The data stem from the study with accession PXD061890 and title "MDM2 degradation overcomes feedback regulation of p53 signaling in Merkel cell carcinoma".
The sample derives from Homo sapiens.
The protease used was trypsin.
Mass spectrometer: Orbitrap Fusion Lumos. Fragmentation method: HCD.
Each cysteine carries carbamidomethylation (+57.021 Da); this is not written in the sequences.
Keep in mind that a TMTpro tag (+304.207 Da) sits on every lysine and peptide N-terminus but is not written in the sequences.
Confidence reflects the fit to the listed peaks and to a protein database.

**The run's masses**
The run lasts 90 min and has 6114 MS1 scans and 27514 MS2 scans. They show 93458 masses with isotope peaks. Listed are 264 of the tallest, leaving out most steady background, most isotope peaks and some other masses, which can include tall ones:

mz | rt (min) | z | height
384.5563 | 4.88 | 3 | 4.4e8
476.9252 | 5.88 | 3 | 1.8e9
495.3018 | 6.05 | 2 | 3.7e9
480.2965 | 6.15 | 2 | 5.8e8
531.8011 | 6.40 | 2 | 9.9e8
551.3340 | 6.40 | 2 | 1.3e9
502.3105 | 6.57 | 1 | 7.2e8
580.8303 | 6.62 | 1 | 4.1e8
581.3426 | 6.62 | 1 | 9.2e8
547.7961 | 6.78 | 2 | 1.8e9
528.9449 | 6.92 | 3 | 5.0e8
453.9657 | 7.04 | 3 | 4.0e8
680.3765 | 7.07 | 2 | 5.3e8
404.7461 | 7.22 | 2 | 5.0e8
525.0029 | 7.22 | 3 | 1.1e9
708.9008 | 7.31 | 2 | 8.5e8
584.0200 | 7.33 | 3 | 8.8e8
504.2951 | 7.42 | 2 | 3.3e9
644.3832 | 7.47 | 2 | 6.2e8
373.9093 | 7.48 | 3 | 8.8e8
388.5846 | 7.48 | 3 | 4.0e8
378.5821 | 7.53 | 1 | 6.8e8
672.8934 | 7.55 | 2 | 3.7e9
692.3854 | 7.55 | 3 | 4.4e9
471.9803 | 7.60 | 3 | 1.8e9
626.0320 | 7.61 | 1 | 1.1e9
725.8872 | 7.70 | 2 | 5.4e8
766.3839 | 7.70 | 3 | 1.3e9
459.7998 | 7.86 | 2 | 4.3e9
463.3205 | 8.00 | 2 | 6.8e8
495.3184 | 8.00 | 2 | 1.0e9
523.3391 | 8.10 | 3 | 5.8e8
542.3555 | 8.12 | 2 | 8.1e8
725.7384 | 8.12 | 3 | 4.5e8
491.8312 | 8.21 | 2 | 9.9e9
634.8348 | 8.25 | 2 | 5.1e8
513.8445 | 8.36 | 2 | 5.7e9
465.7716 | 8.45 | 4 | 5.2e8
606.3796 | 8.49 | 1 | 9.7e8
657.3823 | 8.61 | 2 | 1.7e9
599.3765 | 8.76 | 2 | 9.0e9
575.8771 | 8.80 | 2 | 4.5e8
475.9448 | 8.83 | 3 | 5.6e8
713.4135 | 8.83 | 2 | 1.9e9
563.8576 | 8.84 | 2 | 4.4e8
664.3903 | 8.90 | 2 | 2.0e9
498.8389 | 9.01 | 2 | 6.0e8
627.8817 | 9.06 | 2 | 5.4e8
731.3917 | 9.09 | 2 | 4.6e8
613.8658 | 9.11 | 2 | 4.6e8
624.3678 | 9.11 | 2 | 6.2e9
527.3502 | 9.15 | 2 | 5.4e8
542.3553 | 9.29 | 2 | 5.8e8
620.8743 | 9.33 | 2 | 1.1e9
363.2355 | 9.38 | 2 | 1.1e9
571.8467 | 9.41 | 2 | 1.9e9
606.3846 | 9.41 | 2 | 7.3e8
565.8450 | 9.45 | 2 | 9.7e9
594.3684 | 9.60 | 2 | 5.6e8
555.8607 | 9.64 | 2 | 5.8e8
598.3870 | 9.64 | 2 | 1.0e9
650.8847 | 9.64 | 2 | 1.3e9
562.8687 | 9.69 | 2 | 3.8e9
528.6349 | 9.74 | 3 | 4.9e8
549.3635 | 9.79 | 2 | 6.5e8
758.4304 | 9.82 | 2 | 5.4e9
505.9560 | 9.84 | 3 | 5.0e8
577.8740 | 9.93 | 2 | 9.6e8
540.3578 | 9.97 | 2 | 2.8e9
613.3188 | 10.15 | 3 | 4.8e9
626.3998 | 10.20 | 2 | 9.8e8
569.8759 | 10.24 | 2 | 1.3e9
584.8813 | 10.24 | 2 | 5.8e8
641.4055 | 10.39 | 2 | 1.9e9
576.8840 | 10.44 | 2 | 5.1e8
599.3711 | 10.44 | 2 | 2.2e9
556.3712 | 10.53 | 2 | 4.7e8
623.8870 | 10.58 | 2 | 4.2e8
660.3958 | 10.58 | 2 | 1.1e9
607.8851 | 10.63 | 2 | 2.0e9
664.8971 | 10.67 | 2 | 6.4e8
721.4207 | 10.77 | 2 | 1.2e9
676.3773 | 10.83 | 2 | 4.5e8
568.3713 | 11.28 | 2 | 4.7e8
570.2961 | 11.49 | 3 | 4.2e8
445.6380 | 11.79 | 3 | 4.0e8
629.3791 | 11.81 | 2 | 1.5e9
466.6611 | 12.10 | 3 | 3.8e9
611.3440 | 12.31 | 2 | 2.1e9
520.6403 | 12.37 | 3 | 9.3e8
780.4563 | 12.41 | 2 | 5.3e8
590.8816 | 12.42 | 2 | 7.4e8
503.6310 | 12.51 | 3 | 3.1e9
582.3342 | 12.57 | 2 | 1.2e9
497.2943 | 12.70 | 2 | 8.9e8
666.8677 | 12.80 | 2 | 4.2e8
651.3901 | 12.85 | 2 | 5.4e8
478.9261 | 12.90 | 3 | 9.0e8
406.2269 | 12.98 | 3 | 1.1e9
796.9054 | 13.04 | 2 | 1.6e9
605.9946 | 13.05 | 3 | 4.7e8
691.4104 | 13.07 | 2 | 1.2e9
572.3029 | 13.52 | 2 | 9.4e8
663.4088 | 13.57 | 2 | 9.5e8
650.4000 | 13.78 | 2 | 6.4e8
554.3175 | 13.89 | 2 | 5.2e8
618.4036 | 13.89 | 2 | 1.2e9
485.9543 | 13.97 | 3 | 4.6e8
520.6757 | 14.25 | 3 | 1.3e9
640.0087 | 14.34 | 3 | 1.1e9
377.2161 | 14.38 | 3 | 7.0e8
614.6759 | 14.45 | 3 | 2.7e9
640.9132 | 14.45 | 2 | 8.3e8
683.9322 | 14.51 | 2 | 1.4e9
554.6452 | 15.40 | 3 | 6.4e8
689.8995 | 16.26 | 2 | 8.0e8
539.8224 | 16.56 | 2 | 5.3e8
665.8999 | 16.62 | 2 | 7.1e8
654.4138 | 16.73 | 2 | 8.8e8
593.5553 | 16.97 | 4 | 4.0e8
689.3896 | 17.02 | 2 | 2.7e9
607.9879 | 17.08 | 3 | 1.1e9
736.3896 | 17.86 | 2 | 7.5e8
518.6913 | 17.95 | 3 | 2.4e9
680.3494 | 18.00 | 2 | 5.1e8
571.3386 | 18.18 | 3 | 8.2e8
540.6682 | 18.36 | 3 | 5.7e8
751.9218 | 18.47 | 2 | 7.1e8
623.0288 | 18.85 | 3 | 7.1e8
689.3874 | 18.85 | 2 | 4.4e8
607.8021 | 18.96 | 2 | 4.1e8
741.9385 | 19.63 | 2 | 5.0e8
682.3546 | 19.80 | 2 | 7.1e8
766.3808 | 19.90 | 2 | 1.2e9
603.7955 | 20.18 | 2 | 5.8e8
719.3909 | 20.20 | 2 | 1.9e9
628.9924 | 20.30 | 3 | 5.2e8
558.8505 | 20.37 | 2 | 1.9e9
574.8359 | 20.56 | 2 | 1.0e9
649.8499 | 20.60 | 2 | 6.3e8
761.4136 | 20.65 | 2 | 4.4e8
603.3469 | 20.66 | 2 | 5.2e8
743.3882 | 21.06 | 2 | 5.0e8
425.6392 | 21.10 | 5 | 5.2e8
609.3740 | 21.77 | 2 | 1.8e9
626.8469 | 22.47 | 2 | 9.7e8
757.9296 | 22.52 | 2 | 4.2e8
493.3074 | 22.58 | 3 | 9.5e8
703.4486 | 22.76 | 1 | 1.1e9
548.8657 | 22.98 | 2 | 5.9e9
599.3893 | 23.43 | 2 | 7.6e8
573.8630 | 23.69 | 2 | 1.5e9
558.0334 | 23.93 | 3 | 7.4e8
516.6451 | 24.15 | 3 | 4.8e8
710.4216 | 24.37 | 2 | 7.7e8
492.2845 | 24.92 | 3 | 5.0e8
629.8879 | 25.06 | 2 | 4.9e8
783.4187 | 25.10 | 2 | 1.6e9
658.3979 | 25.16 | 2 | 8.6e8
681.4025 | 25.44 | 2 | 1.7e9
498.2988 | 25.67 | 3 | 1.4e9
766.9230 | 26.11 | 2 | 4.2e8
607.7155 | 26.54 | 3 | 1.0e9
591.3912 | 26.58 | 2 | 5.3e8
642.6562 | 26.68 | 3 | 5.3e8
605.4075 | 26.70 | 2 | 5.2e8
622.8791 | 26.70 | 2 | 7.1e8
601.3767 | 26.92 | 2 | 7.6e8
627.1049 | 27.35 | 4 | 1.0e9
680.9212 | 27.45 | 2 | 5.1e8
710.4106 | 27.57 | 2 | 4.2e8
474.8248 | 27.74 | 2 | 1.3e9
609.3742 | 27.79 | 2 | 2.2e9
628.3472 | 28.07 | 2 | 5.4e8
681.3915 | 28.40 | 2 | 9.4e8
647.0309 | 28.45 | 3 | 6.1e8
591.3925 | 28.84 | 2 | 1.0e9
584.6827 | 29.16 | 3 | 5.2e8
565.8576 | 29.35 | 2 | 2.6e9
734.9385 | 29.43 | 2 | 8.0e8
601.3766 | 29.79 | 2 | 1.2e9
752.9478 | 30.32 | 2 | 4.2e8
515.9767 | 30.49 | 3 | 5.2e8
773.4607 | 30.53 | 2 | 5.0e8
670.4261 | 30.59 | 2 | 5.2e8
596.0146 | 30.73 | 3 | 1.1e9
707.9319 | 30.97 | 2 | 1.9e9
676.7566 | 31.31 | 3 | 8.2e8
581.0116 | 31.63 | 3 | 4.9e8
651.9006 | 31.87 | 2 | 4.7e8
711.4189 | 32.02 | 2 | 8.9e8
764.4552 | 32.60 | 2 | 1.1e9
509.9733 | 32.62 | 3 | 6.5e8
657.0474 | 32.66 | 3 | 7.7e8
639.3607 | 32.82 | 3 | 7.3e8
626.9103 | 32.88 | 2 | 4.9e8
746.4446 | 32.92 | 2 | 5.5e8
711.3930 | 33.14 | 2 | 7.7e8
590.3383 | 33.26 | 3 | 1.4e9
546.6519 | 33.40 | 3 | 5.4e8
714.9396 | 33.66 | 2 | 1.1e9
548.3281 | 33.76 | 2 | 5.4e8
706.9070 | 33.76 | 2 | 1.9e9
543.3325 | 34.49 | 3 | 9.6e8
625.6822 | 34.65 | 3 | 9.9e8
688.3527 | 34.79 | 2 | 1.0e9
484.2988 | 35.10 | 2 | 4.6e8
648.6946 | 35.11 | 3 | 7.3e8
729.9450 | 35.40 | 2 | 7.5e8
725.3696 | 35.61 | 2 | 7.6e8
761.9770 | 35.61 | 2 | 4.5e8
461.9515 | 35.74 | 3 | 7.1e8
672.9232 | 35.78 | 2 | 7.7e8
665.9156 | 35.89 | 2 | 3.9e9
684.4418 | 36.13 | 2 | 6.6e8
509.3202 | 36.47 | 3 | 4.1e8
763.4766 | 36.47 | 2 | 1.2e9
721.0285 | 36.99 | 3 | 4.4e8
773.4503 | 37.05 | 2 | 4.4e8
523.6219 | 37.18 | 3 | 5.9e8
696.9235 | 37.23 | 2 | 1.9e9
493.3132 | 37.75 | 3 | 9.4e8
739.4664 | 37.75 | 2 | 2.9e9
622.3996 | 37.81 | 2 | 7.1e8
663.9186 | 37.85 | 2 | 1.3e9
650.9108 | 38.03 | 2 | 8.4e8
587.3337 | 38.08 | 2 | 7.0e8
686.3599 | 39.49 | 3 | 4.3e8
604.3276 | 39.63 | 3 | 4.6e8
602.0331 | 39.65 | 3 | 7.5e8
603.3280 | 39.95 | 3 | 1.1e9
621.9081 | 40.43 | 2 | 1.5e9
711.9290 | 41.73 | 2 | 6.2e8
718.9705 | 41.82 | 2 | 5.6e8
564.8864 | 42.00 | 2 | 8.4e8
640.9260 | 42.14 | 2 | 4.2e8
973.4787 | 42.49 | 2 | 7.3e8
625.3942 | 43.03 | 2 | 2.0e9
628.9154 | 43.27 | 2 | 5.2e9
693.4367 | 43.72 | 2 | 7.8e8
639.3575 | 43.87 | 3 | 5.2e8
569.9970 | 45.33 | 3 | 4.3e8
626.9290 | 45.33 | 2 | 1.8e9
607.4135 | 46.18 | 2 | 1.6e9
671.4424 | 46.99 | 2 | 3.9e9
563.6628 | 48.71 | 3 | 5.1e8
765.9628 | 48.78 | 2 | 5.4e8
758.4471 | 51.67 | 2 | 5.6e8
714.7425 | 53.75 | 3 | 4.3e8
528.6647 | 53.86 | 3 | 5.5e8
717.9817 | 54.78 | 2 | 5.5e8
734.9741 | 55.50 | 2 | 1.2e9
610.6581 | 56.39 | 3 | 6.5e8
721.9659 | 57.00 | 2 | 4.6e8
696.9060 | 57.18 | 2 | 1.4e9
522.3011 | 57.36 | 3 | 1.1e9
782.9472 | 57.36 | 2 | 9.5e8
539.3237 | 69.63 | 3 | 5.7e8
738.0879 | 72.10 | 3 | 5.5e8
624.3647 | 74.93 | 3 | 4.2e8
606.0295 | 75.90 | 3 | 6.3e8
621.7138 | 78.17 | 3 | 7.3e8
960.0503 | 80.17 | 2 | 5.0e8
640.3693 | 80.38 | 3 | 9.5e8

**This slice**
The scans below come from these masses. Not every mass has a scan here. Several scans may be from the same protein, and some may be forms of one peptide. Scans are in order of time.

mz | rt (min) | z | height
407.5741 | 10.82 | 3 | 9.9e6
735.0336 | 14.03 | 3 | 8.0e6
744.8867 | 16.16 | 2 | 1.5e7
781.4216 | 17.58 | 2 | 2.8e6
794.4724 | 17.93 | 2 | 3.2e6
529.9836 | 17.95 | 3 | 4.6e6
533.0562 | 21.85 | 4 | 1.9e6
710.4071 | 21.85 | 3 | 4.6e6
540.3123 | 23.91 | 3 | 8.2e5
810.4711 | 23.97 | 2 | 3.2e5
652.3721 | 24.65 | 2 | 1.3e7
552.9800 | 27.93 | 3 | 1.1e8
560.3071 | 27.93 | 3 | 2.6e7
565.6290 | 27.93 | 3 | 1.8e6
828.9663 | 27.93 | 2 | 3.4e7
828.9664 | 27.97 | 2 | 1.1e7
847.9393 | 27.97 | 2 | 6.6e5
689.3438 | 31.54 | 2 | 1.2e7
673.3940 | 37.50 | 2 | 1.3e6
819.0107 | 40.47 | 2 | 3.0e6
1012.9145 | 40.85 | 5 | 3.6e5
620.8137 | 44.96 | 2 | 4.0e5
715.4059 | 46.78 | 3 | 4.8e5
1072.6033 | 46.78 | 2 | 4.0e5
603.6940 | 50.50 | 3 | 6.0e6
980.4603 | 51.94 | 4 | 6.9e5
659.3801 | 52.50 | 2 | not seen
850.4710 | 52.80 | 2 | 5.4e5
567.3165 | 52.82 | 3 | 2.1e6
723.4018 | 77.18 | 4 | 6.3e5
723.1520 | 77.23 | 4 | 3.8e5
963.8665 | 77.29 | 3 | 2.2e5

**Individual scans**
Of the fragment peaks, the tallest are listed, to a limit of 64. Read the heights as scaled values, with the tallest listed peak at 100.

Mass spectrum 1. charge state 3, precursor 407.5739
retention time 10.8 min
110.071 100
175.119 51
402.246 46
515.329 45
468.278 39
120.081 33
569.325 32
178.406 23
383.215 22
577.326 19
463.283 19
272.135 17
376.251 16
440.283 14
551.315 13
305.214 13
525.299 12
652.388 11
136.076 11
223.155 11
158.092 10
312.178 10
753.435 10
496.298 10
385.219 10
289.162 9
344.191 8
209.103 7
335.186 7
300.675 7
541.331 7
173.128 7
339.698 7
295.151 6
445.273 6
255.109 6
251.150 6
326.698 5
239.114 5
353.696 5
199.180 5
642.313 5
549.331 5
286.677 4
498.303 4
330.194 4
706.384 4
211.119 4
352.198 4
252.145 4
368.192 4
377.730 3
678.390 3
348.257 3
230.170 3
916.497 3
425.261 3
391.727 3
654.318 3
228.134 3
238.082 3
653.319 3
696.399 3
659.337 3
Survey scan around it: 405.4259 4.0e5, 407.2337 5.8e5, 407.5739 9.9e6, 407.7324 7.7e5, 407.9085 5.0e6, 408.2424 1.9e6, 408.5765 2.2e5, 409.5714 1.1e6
Suggested sequence: YTHILNR
Confidence: very high, 99%
Close rivals: none close
Protein: tRNA pseudouridine(38/39) synthase (PUS3, Q9BZE2)
Peak identities: 110.071 imm H, 136.076 imm Y, 158.092 y1-NH3, 175.119 y1, 211.119 int TH-CO, 223.155 int HI-CO, 228.134 int LN, 239.114 int TH, 251.150 int HI, 272.135 y2-NH3, 289.162 y2, 305.214 cleaved tag, 326.698 y5++, 352.198 int THI, 353.696 b3++, 385.219 y3-NH3, 402.246 y3, 440.283 a1, 468.278 b1, 498.303 y4-NH3, 515.329 y4, 541.331 a2, 551.315 b2-H2O, 569.325 b2, 652.388 y5, 678.390 a3, 706.384 b3, 753.435 y6

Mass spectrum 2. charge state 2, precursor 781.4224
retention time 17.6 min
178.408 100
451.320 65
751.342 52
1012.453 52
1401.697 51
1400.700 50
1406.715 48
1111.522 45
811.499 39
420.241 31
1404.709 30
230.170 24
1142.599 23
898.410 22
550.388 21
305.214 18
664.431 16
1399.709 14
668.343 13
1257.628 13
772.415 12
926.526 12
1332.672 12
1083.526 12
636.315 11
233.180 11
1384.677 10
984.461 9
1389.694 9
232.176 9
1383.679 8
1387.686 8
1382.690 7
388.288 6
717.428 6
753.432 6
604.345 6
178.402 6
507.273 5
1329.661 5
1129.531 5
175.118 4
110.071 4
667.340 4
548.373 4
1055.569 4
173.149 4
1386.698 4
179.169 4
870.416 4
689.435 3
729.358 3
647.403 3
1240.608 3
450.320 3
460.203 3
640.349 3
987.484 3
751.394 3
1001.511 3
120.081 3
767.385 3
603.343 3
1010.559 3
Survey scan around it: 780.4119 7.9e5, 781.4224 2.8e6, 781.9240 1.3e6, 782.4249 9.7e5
Suggested sequence: DSEDFNVK
Confidence: very high, 99%
Close rivals: none close
Protein: tRNA pseudouridine(38/39) synthase (PUS3, Q9BZE2)
Peak identities: 120.081 imm F, 305.214 cleaved tag, 420.241 b1, 451.320 y1, 507.273 b2, 550.388 y2, 636.315 b3, 647.403 y3-NH3, 664.431 y3, 751.342 b4, 772.415 parent-H2O++, 811.499 y4, 870.416 a5, 898.410 b5, 926.526 y5, 984.461 a6, 1012.453 b6, 1055.569 y6, 1083.526 a7, 1111.522 b7, 1142.599 y7

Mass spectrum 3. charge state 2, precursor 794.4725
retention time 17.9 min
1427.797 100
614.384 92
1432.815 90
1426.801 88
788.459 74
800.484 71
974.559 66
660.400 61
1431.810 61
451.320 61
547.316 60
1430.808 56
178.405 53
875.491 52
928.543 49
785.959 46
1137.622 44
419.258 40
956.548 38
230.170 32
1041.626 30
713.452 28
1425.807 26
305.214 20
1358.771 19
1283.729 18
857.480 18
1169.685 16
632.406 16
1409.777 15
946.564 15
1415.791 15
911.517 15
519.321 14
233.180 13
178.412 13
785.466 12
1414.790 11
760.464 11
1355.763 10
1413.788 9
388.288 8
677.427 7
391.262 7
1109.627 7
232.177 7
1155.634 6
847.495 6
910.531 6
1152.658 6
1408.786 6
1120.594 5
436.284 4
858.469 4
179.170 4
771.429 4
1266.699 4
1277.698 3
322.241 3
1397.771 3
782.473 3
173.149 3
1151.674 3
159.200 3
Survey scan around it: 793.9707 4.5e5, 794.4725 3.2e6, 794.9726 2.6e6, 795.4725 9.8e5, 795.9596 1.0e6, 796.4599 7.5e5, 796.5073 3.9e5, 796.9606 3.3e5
Suggested sequence: NQLQSVYK
Confidence: very high, 99%
Close rivals: none close
Protein: Polycomb group RING finger protein 1 (PCGF1, Q9BSM1)
Peak identities: 305.214 cleaved tag, 391.262 a1, 419.258 b1, 451.320 y1, 519.321 a2, 547.316 b2, 614.384 y2, 632.406 a3, 660.400 b3, 713.452 y3, 760.464 a4, 771.429 b4-NH3, 782.473 y4-H2O, 785.466 parent-H2O++, 785.959 parent-NH3++, 788.459 b4, 800.484 y4, 847.495 a5, 857.480 b5-H2O, 858.469 b5-NH3, 875.491 b5, 910.531 y5-H2O, 911.517 y5-NH3, 928.543 y5, 946.564 a6, 956.548 b6-H2O, 974.559 b6, 1041.626 y6, 1109.627 a7, 1120.594 b7-NH3, 1137.622 b7, 1151.674 y7-H2O, 1152.658 y7-NH3, 1169.685 y7

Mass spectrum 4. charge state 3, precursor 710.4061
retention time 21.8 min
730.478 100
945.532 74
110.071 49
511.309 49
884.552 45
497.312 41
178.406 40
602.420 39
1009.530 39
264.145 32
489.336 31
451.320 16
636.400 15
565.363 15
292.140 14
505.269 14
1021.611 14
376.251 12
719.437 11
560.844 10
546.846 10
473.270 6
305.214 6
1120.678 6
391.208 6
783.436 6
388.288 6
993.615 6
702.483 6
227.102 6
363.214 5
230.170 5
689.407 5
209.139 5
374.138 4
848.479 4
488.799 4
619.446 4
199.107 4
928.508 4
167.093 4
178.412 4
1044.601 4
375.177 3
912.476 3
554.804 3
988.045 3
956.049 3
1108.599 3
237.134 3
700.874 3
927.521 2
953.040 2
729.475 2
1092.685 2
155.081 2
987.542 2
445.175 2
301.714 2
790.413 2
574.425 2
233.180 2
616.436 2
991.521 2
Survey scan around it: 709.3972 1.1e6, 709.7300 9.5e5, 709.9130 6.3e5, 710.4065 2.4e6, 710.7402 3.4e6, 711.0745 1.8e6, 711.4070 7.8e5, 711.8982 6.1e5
Suggested sequence: ALIQPGHVPEM(ox)ANK
Confidence: very high, 99%
Close rivals: none close
Protein: Protein phosphatase Slingshot homolog 2 (SSH2, Q76I76)
Peak identities: 110.071 imm H, 155.081 int PG, 199.107 int PE-CO, 209.139 int HV-CO, 227.102 int PE, 237.134 int HV, 292.140 int PGH, 305.214 cleaved tag, 374.138 int PEM(ox), 376.251 b1, 391.208 int PGHV, 445.175 int PEM(ox)A, 451.320 y1, 473.270 y6-CH4SO++, 489.336 b2, 505.269 y6++, 511.309 b7++, 554.804 y7++, 560.844 b8++, 565.363 y2, 574.425 a3, 602.420 b3, 636.400 y3, 702.483 a4, 719.437 y4-CH4SO, 730.478 b4, 783.436 y4, 848.479 y5-CH4SO, 884.552 b6, 912.476 y5, 945.532 y6-CH4SO, 991.521 y6-H2O, 993.615 a7, 1009.530 y6, 1021.611 b7, 1044.601 y7-CH4SO, 1092.685 a8, 1108.599 y7, 1120.678 b8

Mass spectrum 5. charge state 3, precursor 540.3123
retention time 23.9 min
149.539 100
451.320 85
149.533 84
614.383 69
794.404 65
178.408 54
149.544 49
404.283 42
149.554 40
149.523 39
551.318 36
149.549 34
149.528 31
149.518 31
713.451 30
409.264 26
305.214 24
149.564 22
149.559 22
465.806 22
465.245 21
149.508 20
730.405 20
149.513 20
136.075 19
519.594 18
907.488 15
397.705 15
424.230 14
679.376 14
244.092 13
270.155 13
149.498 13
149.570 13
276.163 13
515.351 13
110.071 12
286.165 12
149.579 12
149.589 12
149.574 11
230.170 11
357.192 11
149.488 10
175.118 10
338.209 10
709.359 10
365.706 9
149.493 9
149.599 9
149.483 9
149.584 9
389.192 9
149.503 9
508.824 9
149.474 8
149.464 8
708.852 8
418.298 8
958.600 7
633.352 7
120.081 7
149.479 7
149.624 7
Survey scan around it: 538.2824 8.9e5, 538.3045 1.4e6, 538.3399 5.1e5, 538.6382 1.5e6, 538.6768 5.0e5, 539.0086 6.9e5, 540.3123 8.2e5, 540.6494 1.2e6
Suggested sequence: no confident match

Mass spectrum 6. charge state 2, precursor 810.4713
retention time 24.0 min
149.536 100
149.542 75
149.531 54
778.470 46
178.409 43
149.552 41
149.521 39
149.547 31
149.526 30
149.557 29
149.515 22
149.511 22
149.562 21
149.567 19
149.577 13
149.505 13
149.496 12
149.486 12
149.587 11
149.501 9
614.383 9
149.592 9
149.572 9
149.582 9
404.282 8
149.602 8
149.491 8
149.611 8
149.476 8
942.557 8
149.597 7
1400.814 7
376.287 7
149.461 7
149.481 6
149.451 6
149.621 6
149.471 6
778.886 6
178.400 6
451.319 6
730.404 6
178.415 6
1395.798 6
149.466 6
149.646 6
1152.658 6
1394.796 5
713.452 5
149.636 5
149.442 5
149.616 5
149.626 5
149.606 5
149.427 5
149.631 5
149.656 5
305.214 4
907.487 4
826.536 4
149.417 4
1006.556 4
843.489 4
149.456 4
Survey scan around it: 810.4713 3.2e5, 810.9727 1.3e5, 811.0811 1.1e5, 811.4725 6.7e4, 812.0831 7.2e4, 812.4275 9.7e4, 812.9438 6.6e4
Suggested sequence: VM(ox)QDIVYK
Confidence: high, 90%
Close rivals: none close
Protein: Polycomb group RING finger protein 1 (PCGF1, Q9BSM1)
Peak identities: 305.214 cleaved tag, 376.287 a1, 404.282 b1, 451.319 y1, 614.383 y2, 713.452 y3, 730.404 b4-CH4SO, 778.470 parent-CH4SO++, 826.536 y4, 843.489 b5-CH4SO, 907.487 b5, 942.557 b6-CH4SO, 1006.556 b6, 1152.658 y7-CH4SO

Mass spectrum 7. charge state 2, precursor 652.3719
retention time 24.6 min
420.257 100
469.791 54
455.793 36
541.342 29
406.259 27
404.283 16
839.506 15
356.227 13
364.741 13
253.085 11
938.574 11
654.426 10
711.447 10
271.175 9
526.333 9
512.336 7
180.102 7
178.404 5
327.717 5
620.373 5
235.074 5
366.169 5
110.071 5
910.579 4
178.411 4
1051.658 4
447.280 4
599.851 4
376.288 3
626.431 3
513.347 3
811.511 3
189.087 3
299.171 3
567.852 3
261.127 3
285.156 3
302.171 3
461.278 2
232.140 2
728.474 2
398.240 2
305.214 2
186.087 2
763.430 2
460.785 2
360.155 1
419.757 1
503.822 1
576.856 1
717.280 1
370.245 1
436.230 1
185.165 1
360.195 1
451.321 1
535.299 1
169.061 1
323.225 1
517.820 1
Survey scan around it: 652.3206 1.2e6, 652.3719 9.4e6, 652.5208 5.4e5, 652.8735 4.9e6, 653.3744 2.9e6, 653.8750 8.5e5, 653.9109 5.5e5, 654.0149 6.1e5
Suggested sequence: VHIGQVIM(ox)S
Confidence: very high, 99%
Close rivals: none close
Protein: Large ribosomal subunit protein uL16 (RPL10, P27635) (or a close relative)
Peak identities: 110.071 imm H, 186.087 int GQ, 189.087 y2-CH4SO, 235.074 y2-H2O, 253.085 y2, 261.127 int IM(ox), 285.156 int GQV, 299.171 int IGQ, 302.171 y3-CH4SO, 305.214 cleaved tag, 356.227 b4++, 360.195 int VIM(ox), 366.169 y3, 376.288 a1, 398.240 int IGQV, 404.283 b1, 420.257 b5++, 436.230 int HIGQ, 460.785 b6-H2O++, 461.278 b6-NH3++, 469.791 b6++, 513.347 a2, 517.820 b7-NH3++, 526.333 b7++, 541.342 b2, 599.851 b8++, 620.373 parent-CH4SO++, 626.431 a3, 654.426 b3, 711.447 b4, 811.511 a5, 839.506 b5, 910.579 a6, 938.574 b6, 1051.658 b7

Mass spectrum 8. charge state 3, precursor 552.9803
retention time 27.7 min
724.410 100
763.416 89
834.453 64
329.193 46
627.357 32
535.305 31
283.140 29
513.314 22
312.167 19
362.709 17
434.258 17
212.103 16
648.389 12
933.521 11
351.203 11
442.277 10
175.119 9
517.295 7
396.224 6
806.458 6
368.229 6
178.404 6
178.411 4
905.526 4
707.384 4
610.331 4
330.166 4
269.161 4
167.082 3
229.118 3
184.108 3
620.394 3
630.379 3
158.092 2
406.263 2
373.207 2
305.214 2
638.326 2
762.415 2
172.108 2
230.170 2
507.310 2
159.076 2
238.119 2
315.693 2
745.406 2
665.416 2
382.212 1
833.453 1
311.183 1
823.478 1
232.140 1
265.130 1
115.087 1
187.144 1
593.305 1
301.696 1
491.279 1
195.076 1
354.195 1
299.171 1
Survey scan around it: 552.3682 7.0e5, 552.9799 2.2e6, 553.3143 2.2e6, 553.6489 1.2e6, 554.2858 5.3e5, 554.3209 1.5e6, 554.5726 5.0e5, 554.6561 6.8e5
Suggested sequence: ETIDAVPNAIPGR
Confidence: very high, 99%
Close rivals: none close
Protein: BUB3-interacting and GLEBS motif-containing protein ZNF207 (ZNF207, O43670)
Peak identities: 158.092 y1-NH3, 175.119 y1, 184.108 int PN-CO, 212.103 int PN, 229.118 int ID, 232.140 y2, 283.140 int PNA, 299.171 int NAI, 305.214 cleaved tag, 311.183 y3-H2O, 312.167 y3-NH3, 329.193 y3, 330.166 int TID, 354.195 y7-NH3++, 362.709 y7++, 382.212 int AVPN, 396.224 int PNAI, 406.263 a1, 434.258 b1, 442.277 y4, 507.310 a2, 513.314 y5, 517.295 b2-H2O, 535.305 b2, 610.331 y6-NH3, 620.394 a3, 627.357 y6, 630.379 b3-H2O, 648.389 b3, 707.384 y7-NH3, 724.410 y7, 745.406 b4-H2O, 763.416 b4, 806.458 y8-NH3, 823.478 y8, 834.453 b5, 905.526 a6, 933.521 b6

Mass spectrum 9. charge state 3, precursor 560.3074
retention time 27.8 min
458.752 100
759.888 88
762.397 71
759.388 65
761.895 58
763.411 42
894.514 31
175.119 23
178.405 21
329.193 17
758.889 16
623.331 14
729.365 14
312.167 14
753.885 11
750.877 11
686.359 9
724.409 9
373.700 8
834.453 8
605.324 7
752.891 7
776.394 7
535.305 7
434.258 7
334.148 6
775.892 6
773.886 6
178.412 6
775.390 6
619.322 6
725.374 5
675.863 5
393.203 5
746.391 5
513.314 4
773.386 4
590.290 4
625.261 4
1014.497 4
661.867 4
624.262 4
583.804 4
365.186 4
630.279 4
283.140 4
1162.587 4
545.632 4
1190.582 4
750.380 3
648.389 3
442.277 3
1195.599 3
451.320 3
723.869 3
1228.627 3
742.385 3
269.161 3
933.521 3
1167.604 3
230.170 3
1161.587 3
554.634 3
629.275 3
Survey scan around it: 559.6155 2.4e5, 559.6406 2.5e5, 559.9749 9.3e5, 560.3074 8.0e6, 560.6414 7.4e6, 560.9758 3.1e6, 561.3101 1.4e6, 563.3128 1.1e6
Suggested sequence: unassigned

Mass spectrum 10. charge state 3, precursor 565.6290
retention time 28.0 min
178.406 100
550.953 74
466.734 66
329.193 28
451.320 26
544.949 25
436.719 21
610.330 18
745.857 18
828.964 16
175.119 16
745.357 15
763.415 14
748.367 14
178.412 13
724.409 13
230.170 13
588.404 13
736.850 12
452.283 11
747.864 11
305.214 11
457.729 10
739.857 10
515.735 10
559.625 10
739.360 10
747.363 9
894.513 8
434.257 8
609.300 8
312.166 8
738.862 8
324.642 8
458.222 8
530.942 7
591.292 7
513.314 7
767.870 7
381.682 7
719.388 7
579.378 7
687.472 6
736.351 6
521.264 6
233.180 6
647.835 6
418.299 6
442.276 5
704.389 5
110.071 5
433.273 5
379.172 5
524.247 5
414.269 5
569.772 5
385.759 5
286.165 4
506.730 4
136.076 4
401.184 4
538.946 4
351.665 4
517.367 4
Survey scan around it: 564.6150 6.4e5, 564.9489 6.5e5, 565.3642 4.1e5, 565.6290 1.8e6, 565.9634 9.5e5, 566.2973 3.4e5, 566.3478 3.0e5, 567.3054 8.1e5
Compared with scan 8, the neutral mass is about 37.95 Da heavier. The peaks in common include scan 8's b1, y1, y3, y4, y5 and y7.
Suggested sequence: ETIDAVPNAIPGR + a calcium ion in place of two protons (+37.947 Da) (site open)
Confidence: high, 90%
Close rivals: none close
Protein: BUB3-interacting and GLEBS motif-containing protein ZNF207 (ZNF207, O43670)
Peak identities: 175.119 y1, 305.214 cleaved tag, 312.166 y3-NH3, 329.193 y3, 434.257 b1, 442.276 y4, 513.314 y5, 515.735 y10-NH3++, 524.247 y10++, 559.625 parent-H2O+++, 610.330 y6-NH3, 724.409 y7, 894.513 y9

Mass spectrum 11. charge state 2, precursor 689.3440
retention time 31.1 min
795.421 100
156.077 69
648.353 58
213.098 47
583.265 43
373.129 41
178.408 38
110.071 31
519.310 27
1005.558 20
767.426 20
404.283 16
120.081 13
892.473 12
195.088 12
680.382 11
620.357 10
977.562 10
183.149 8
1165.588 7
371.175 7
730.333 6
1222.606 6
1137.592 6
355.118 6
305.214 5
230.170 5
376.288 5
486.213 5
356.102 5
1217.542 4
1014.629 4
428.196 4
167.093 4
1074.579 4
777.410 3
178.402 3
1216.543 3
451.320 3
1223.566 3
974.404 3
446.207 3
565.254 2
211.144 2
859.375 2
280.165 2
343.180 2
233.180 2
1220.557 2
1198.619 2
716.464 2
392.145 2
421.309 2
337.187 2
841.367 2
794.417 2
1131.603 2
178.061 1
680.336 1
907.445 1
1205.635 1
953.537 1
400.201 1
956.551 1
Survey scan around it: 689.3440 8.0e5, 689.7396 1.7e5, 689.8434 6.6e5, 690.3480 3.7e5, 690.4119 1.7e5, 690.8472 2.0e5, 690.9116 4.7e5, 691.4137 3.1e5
Suggested sequence: VDEFPLCGH
Confidence: very high, 99%
Close rivals: none close
Protein: Large ribosomal subunit protein uL16 (RPL10, P27635)
Peak identities: 110.071 imm H, 120.081 imm F, 156.077 y1, 183.149 int PL-CO, 195.088 y2-H2O, 211.144 int PL, 213.098 y2, 305.214 cleaved tag, 355.118 y3-H2O, 371.175 int PLC, 373.129 y3, 376.288 a1, 392.145 int DEF, 404.283 b1, 428.196 int PLCG, 486.213 y4, 519.310 b2, 583.265 y5, 620.357 a3, 648.353 b3, 680.336 parent-H2O++, 730.333 y6, 767.426 a4, 777.410 b4-H2O, 795.421 b4, 841.367 y7-H2O, 859.375 y7, 892.473 b5, 974.404 y8, 977.562 a6, 1005.558 b6, 1137.592 a7, 1165.588 b7, 1222.606 b8

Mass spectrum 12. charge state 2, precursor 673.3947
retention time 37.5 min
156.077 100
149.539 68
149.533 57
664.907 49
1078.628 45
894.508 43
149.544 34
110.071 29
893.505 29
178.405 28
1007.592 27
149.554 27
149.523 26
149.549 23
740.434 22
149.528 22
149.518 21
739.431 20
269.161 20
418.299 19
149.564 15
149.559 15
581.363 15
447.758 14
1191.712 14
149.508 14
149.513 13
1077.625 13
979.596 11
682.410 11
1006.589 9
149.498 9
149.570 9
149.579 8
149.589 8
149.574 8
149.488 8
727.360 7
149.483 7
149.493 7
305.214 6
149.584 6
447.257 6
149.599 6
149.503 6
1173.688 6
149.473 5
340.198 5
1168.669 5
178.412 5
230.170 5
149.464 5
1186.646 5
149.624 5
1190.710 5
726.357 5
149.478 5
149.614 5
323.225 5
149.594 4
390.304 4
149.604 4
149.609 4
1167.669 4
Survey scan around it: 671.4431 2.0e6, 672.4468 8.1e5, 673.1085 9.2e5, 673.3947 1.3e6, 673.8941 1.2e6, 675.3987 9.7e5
Suggested sequence: LYTGPGLAIH
Confidence: very high, 99%
Close rivals: none close
Protein: BUB3-interacting and GLEBS motif-containing protein ZNF207 (ZNF207, O43670)
Peak identities: 110.071 imm H, 156.077 y1, 269.161 y2, 305.214 cleaved tag, 340.198 y3, 390.304 a1, 418.299 b1, 581.363 b2, 682.410 b3, 739.431 b4, 893.505 b6, 1006.589 b7, 1077.625 b8, 1190.710 b9

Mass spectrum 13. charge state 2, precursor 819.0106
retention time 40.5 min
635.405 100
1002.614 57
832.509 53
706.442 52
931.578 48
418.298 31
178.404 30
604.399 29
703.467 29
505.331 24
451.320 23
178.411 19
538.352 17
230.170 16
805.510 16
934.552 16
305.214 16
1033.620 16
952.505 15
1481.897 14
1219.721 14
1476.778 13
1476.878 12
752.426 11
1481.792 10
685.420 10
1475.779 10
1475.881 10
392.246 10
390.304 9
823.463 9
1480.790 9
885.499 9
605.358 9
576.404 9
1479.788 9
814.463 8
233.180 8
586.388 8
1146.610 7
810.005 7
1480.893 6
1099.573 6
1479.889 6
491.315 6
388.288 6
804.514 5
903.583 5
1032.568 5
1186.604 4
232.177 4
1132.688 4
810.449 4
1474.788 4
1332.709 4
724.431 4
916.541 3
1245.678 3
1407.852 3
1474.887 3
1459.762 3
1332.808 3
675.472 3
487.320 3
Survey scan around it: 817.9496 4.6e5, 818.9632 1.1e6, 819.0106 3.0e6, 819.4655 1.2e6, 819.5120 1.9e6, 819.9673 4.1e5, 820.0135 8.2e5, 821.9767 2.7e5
Suggested sequence: LSVVEVAPSK
Confidence: very high, 99%
Close rivals: none close
Protein: Protein phosphatase Slingshot homolog 2 (SSH2, Q76I76)
Peak identities: 305.214 cleaved tag, 390.304 a1, 418.298 b1, 451.320 y1, 487.320 b2-H2O, 505.331 b2, 538.352 y2, 576.404 a3, 586.388 b3-H2O, 604.399 b3, 635.405 y3, 675.472 a4, 703.467 b4, 706.442 y4, 804.514 a5, 805.510 y5, 810.005 parent-H2O++, 832.509 b5, 903.583 a6, 916.541 y6-H2O, 931.578 b6, 934.552 y6, 1002.614 b7, 1033.620 y7, 1132.688 y8, 1219.721 y9

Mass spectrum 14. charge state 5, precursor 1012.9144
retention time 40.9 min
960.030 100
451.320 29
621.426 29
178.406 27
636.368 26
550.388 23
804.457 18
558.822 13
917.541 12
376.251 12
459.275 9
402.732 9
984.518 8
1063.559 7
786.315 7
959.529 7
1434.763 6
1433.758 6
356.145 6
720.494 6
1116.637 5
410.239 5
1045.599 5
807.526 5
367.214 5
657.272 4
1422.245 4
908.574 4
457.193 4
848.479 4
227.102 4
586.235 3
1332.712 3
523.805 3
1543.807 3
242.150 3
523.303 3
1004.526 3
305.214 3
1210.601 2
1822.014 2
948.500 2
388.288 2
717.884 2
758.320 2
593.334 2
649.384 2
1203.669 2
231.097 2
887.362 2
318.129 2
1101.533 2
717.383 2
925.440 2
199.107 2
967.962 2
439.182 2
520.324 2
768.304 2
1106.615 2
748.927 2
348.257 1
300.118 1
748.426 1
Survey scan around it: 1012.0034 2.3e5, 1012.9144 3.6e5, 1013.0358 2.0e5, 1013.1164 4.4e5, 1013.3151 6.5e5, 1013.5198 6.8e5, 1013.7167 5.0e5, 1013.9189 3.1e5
Suggested sequence: APYPALQASETPEETEAEPESTSEKPSDVNTEETSVAVK
Confidence: high, 90%
Close rivals: none close
Protein: Triacylglycerol hydrolase DDHD2 (DDHD2, O94830)
Peak identities: 300.118 int PSD, 305.214 cleaved tag, 318.129 int SET, 348.257 a1, 356.145 int PEE, 376.251 b1, 410.239 int PALQ, 451.320 y1, 457.193 int ETPE, 550.388 y2, 586.235 int PEETE, 621.426 y3, 636.368 b3, 649.384 int SEK, 657.272 int PEETEA, 720.494 y4, 804.457 b5, 807.526 y5, 908.574 y6, 917.541 b6, 1045.599 b7, 1106.615 y15++, 1116.637 b8, 1203.669 b9, 1332.712 b10, 1433.758 b11, 1434.763 b11 isotope

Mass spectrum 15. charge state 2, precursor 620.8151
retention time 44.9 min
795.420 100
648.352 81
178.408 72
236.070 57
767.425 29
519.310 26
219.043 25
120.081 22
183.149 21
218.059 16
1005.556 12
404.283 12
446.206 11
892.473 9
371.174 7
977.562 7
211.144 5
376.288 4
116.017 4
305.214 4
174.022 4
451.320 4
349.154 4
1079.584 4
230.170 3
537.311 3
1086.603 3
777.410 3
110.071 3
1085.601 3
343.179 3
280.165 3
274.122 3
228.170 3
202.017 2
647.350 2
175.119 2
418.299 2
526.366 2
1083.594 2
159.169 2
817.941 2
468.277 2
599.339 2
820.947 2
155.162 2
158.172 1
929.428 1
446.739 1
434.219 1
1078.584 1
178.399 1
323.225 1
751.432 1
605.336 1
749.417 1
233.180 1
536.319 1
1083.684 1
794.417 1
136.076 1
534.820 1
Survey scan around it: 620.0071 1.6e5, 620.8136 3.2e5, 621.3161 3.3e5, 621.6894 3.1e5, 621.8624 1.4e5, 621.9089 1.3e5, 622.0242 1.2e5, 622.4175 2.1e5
Relative to scan 11, the neutral mass is about 137.06 Da lighter. Shared peaks include that scan's b1, b2, b3, b4, b5 and b6. Moved by the same mass: that scan's y3 to 236.070 (y2 here), y4 to 349.154 (y3 here), y5 to 446.206 (y4 here).
Suggested sequence: VDEFPLCG
Confidence: very high, 99%
Close rivals: none close
Protein: Large ribosomal subunit protein uL16 (RPL10, P27635)
Peak identities: 120.081 imm F, 183.149 int PL-CO, 211.144 int PL, 218.059 y2-H2O, 236.070 y2, 274.122 int LC, 305.214 cleaved tag, 349.154 y3, 371.174 int PLC, 376.288 a1, 404.283 b1, 446.206 y4, 519.310 b2, 648.352 b3, 767.425 a4, 777.410 b4-H2O, 795.420 b4, 892.473 b5, 977.562 a6, 1005.556 b6

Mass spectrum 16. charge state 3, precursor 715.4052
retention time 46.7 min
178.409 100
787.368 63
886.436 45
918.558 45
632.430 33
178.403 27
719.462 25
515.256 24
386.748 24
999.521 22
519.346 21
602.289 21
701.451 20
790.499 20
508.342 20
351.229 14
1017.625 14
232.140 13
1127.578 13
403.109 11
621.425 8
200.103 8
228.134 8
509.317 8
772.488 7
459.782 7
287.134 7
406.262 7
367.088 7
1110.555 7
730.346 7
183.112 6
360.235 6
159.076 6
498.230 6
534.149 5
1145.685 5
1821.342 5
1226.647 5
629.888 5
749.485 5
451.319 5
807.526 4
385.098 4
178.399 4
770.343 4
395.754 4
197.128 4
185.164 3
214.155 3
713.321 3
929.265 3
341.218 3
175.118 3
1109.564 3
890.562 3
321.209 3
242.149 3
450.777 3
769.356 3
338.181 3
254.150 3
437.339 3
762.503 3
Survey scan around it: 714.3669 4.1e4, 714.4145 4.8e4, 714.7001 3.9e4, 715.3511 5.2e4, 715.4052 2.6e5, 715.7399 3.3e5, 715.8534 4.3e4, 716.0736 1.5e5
Suggested sequence: TILSAQVQLVGQSPGEGR
Confidence: very high, 99%
Close rivals: none close
Protein: tRNA pseudouridine(38/39) synthase (PUS3, Q9BZE2)
Peak identities: 159.076 int SA, 175.118 y1, 200.103 int AQ, 214.155 int QL-CO, 228.134 int QV, 232.140 y2, 242.149 int QL, 287.134 int SAQ, 341.218 int VQL, 406.262 b1, 498.230 y5-NH3, 515.256 y5, 519.346 b2, 602.289 y6, 632.430 b3, 701.451 b4-H2O, 713.321 y7-NH3, 719.462 b4, 730.346 y7, 762.503 a5, 769.356 y8-H2O, 770.343 y8-NH3, 772.488 b5-H2O, 787.368 y8, 790.499 b5, 886.436 y9, 890.562 a6, 918.558 b6, 999.521 y10, 1017.625 b7, 1109.564 y11-H2O, 1110.555 y11-NH3, 1127.578 y11, 1145.685 b8, 1226.647 y12

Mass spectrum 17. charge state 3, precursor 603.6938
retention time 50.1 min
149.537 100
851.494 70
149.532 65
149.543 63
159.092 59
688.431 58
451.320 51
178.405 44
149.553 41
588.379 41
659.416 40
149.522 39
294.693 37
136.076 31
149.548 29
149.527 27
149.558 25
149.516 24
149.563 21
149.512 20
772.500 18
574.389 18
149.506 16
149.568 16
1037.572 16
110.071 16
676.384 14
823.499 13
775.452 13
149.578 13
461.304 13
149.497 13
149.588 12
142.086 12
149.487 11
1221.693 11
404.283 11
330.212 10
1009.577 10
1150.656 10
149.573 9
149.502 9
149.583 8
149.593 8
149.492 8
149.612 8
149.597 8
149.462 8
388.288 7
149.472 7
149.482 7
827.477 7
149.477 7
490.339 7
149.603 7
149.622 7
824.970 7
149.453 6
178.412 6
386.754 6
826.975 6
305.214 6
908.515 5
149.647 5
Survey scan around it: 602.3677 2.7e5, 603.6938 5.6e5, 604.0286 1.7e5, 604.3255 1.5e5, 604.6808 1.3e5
Suggested sequence: VGINYWLAHK
Confidence: very high, 99%
Close rivals: none close
Protein: Alpha-lactalbumin (LALBA, P00711, Bos taurus), a common contaminant
Peak identities: 110.071 imm H, 136.076 imm Y, 159.092 imm W, 294.693 y2++, 305.214 cleaved tag, 330.212 y3++, 386.754 y4++, 404.283 b1, 451.320 y1, 461.304 b2, 574.389 b3, 588.379 y2, 659.416 y3, 688.431 b4, 772.500 y4, 823.499 a5, 851.494 b5, 1009.577 a6, 1037.572 b6, 1150.656 b7, 1221.693 b8

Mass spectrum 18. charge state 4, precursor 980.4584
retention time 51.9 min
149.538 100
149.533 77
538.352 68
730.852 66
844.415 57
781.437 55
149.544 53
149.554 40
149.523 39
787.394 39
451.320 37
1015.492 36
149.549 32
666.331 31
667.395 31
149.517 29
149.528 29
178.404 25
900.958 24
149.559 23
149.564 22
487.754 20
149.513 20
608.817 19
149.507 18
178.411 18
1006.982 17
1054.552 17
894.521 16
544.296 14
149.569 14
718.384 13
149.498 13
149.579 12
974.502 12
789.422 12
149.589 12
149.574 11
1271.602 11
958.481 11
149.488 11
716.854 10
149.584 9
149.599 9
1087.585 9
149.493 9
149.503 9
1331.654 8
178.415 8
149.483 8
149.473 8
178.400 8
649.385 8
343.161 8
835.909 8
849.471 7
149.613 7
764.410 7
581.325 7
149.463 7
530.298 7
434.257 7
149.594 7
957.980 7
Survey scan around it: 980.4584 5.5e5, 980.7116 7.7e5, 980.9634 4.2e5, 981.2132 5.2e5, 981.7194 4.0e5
Suggested sequence: EFHAGQIEDELNLNDINGCSSGCCLNESK
Confidence: very high, 99%
Close rivals: none close
Protein: Protein phosphatase Slingshot homolog 2 (SSH2, Q76I76)
Peak identities: 343.161 int LND, 434.257 b1, 451.320 y1, 487.754 b6++, 538.352 y2, 544.296 b7++, 581.325 b2, 608.817 b8++, 649.385 y3-H2O, 666.331 b9++, 667.395 y3, 718.384 b3, 730.852 b10++, 764.410 y4-NH3, 781.437 y4, 787.394 b11++, 789.422 b4, 835.909 b12-NH3++, 844.415 b12++, 894.521 y5, 900.958 b13++, 957.980 b14++, 958.481 b14++ isotope, 974.502 b6, 1006.982 b15-NH3++, 1015.492 b15++, 1054.552 y6, 1087.585 b7, 1271.602 y8, 1331.654 b9

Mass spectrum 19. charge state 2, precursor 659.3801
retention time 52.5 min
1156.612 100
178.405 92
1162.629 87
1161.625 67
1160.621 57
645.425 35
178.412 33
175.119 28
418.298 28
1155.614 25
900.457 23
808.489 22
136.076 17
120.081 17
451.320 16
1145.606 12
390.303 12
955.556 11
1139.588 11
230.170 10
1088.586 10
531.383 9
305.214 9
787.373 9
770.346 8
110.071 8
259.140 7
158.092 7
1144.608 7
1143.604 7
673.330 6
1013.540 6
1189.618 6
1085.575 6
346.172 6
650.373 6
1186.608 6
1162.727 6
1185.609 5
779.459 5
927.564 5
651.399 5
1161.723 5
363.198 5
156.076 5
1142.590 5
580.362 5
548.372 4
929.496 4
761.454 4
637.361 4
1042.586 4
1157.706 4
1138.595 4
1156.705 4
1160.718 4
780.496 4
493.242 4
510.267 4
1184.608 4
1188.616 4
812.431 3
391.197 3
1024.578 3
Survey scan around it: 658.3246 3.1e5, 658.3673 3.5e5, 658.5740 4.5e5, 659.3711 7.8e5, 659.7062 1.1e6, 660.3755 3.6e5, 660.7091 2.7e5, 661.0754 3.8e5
Suggested sequence: ILNYFSTR
Confidence: very high, 99%
Close rivals: none close
Protein: Triacylglycerol hydrolase DDHD2 (DDHD2, O94830)
Peak identities: 120.081 imm F, 136.076 imm Y, 158.092 y1-NH3, 175.119 y1, 259.140 y2-NH3, 305.214 cleaved tag, 346.172 y3-NH3, 363.198 y3, 390.303 a1, 391.197 int LNY, 418.298 b1, 493.242 y4-NH3, 510.267 y4, 531.383 b2, 645.425 b3, 650.373 parent-H2O++, 673.330 y5, 770.346 y6-NH3, 780.496 a4, 787.373 y6, 808.489 b4, 900.457 y7, 927.564 a5, 955.556 b5, 1024.578 b6-H2O, 1042.586 b6

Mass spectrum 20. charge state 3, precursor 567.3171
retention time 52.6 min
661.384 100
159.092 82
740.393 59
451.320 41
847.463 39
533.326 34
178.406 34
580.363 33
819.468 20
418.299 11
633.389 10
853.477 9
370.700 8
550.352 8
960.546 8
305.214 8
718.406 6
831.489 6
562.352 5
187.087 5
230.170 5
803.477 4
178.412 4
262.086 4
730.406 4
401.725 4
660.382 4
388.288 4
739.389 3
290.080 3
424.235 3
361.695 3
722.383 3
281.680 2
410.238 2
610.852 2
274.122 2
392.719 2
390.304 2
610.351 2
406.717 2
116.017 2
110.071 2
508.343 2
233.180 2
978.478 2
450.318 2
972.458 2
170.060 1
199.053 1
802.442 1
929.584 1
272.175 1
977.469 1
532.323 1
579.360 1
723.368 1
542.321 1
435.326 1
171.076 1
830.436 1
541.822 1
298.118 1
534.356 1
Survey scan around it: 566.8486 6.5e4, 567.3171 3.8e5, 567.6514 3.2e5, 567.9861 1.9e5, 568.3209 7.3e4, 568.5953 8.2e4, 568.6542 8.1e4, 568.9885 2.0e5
Suggested sequence: LDQWLCEK
Confidence: very high, 99%
Close rivals: none close
Protein: Alpha-lactalbumin (LALBA, P00711, Bos taurus), a common contaminant
Peak identities: 159.092 imm W, 262.086 int CE-CO, 274.122 int LC, 281.680 y2-H2O++, 290.080 int CE, 305.214 cleaved tag, 361.695 y3-H2O++, 370.700 y3++, 390.304 a1, 418.299 b1, 451.320 y1, 533.326 b2, 562.352 y2-H2O, 580.363 y2, 633.389 a3, 661.384 b3, 722.383 y3-H2O, 723.368 y3-NH3, 740.393 y3, 819.468 a4, 830.436 b4-NH3, 847.463 b4, 853.477 y4, 960.546 b5

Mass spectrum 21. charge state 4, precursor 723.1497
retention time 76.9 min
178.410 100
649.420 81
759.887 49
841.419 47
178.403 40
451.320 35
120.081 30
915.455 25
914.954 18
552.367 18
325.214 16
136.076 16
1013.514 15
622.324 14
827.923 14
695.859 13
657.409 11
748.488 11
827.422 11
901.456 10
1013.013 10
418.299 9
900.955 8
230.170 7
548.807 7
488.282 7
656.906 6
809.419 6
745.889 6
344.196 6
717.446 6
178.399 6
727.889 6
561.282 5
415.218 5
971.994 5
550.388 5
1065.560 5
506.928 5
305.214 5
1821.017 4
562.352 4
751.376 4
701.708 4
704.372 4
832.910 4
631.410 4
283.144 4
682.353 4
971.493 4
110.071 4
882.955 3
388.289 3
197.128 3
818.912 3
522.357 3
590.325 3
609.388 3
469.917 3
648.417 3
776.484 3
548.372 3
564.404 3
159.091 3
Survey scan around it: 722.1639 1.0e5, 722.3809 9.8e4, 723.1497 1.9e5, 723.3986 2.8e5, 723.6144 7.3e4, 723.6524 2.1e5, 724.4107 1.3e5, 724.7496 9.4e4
Suggested sequence: IAIDHNQM(ox)FQYFITVVPTK
Confidence: very high, 99%
Close rivals: none close
Protein: Endoplasmic reticulum-Golgi intermediate compartment protein 2 (ERGIC2, Q96RQ1)
Peak identities: 110.071 imm H, 120.081 imm F, 136.076 imm Y, 197.128 int VP, 305.214 cleaved tag, 325.214 y3++, 418.299 b1, 451.320 y1, 548.807 b7++, 552.367 y2, 622.324 b8++, 631.410 y3-H2O, 649.420 y3, 695.859 b9++, 717.446 b4, 748.488 y4, 751.376 b10-NH3++, 759.887 b10++, 832.910 b11-NH3++, 841.419 b11++, 914.954 b12++, 915.455 b12++ isotope, 971.493 b13++, 971.994 b13++ isotope, 1013.013 b14-H2O++, 1013.514 b14-NH3++

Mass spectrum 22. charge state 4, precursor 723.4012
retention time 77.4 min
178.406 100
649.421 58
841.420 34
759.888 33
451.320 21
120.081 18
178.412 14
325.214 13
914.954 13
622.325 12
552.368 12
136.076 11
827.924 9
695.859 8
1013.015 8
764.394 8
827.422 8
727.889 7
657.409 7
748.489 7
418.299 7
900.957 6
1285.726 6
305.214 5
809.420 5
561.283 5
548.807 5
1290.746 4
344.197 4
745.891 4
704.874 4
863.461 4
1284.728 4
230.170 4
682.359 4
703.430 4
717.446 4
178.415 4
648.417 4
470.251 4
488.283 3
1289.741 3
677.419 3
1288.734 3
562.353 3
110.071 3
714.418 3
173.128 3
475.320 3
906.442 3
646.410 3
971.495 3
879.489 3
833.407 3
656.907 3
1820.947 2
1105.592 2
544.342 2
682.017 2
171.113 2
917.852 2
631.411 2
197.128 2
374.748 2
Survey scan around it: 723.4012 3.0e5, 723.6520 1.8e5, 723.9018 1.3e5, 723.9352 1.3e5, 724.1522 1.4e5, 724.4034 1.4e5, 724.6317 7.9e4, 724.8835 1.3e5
Suggested sequence: IAIDHNQM(ox)FQYFITVVPTK selected as M+1
Confidence: very high, 99%
Close rivals: none close
Protein: Endoplasmic reticulum-Golgi intermediate compartment protein 2 (ERGIC2, Q96RQ1)
Peak identities: 110.071 imm H, 120.081 imm F, 136.076 imm Y, 197.128 int VP, 305.214 cleaved tag, 325.214 y3++, 374.748 y4++, 418.299 b1, 451.320 y1, 548.807 b7++, 552.368 y2, 622.325 b8++, 631.411 y3-H2O, 649.421 y3, 695.859 b9++, 717.446 b4, 748.489 y4, 759.888 b10++, 841.420 b11++, 906.442 b12-NH3++, 914.954 b12++, 971.495 b13++, 1013.015 b14-H2O++

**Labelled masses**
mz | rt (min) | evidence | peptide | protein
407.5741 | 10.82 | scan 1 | YTHILNR | PUS3
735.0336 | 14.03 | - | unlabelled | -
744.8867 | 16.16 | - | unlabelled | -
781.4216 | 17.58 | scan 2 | DSEDFNVK | PUS3
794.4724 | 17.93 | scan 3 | NQLQSVYK | PCGF1
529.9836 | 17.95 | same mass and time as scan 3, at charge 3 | NQLQSVYK | PCGF1
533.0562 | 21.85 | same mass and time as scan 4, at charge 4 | ALIQPGHVPEM(ox)ANK | SSH2
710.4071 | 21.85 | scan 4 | ALIQPGHVPEM(ox)ANK | SSH2
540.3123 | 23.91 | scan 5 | unlabelled | -
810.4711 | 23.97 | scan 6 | VM(ox)QDIVYK | PCGF1
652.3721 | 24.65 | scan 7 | VHIGQVIM(ox)S | RPL10 (or a close relative)
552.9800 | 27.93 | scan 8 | ETIDAVPNAIPGR | ZNF207
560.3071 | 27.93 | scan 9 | unlabelled | -
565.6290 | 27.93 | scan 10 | ETIDAVPNAIPGR with a calcium ion in place of two protons (+37.947 Da) (unlocalised) | ZNF207
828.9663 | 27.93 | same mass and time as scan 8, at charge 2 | ETIDAVPNAIPGR | ZNF207
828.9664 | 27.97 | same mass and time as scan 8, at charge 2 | ETIDAVPNAIPGR | ZNF207
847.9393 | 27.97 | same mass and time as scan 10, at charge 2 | ETIDAVPNAIPGR with a calcium ion in place of two protons (+37.947 Da) (unlocalised) | ZNF207
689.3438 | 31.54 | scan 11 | VDEFPLCGH | RPL10
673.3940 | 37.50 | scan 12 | LYTGPGLAIH | ZNF207
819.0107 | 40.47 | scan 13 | LSVVEVAPSK | SSH2
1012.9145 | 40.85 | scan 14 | APYPALQASETPEETEAEPESTSEKPSDVNTEETSVAVK | DDHD2
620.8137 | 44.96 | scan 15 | VDEFPLCG | RPL10
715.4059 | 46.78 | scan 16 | TILSAQVQLVGQSPGEGR | PUS3
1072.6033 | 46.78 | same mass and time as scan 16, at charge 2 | TILSAQVQLVGQSPGEGR | PUS3
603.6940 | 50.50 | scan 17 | VGINYWLAHK | LALBA of Bos taurus, a contaminant
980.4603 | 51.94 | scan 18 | EFHAGQIEDELNLNDINGCSSGCCLNESK | SSH2
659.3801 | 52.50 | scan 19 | ILNYFSTR | DDHD2
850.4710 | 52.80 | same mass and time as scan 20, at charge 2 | LDQWLCEK | LALBA of Bos taurus, a contaminant
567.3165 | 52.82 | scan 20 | LDQWLCEK | LALBA of Bos taurus, a contaminant
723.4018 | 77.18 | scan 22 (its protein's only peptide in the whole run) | IAIDHNQM(ox)FQYFITVVPTK selected as M+1 | ERGIC2 (rests on one peptide)
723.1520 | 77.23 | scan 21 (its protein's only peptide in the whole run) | IAIDHNQM(ox)FQYFITVVPTK | ERGIC2 (rests on one peptide)
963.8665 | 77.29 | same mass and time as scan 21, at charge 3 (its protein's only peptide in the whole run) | IAIDHNQM(ox)FQYFITVVPTK | ERGIC2 (rests on one peptide)

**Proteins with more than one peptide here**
- Scans 1, 2 and 16: 3 peptides of tRNA pseudouridine(38/39) synthase (PUS3, Q9BZE2). These scans cover residues 141-148, 160-166 and 240-257 of its 481 residues.
- Scans 3 and 6: 2 peptides of Polycomb group RING finger protein 1 (PCGF1, Q9BSM1). These scans cover residues 17-24 and 103-110 of its 259 residues.
- Scans 4, 13 and 18: 3 peptides of Protein phosphatase Slingshot homolog 2 (SSH2, Q76I76). These scans cover residues 536-564, 575-588 and 689-698 of its 1423 residues.
- Scans 7, 11 and 15: 3 peptides of Large ribosomal subunit protein uL16 (RPL10, P27635). These scans cover residues 43-51 and 129-137 of its 214 residues. 1 of the peptides could also come from a close relative.
- Scans 8, 10 and 12: 2 peptides of BUB3-interacting and GLEBS motif-containing protein ZNF207 (ZNF207, O43670). These scans cover residues 44-53 and 60-72 of its 478 residues.
- Scans 14 and 19: 2 peptides of Triacylglycerol hydrolase DDHD2 (DDHD2, O94830). These scans cover residues 437-444 and 604-642 of its 711 residues.
- Scans 17 and 20: 2 peptides of Alpha-lactalbumin (LALBA, P00711, Bos taurus), a common contaminant. These scans cover residues 118-127 and 134-141 of its 142 residues.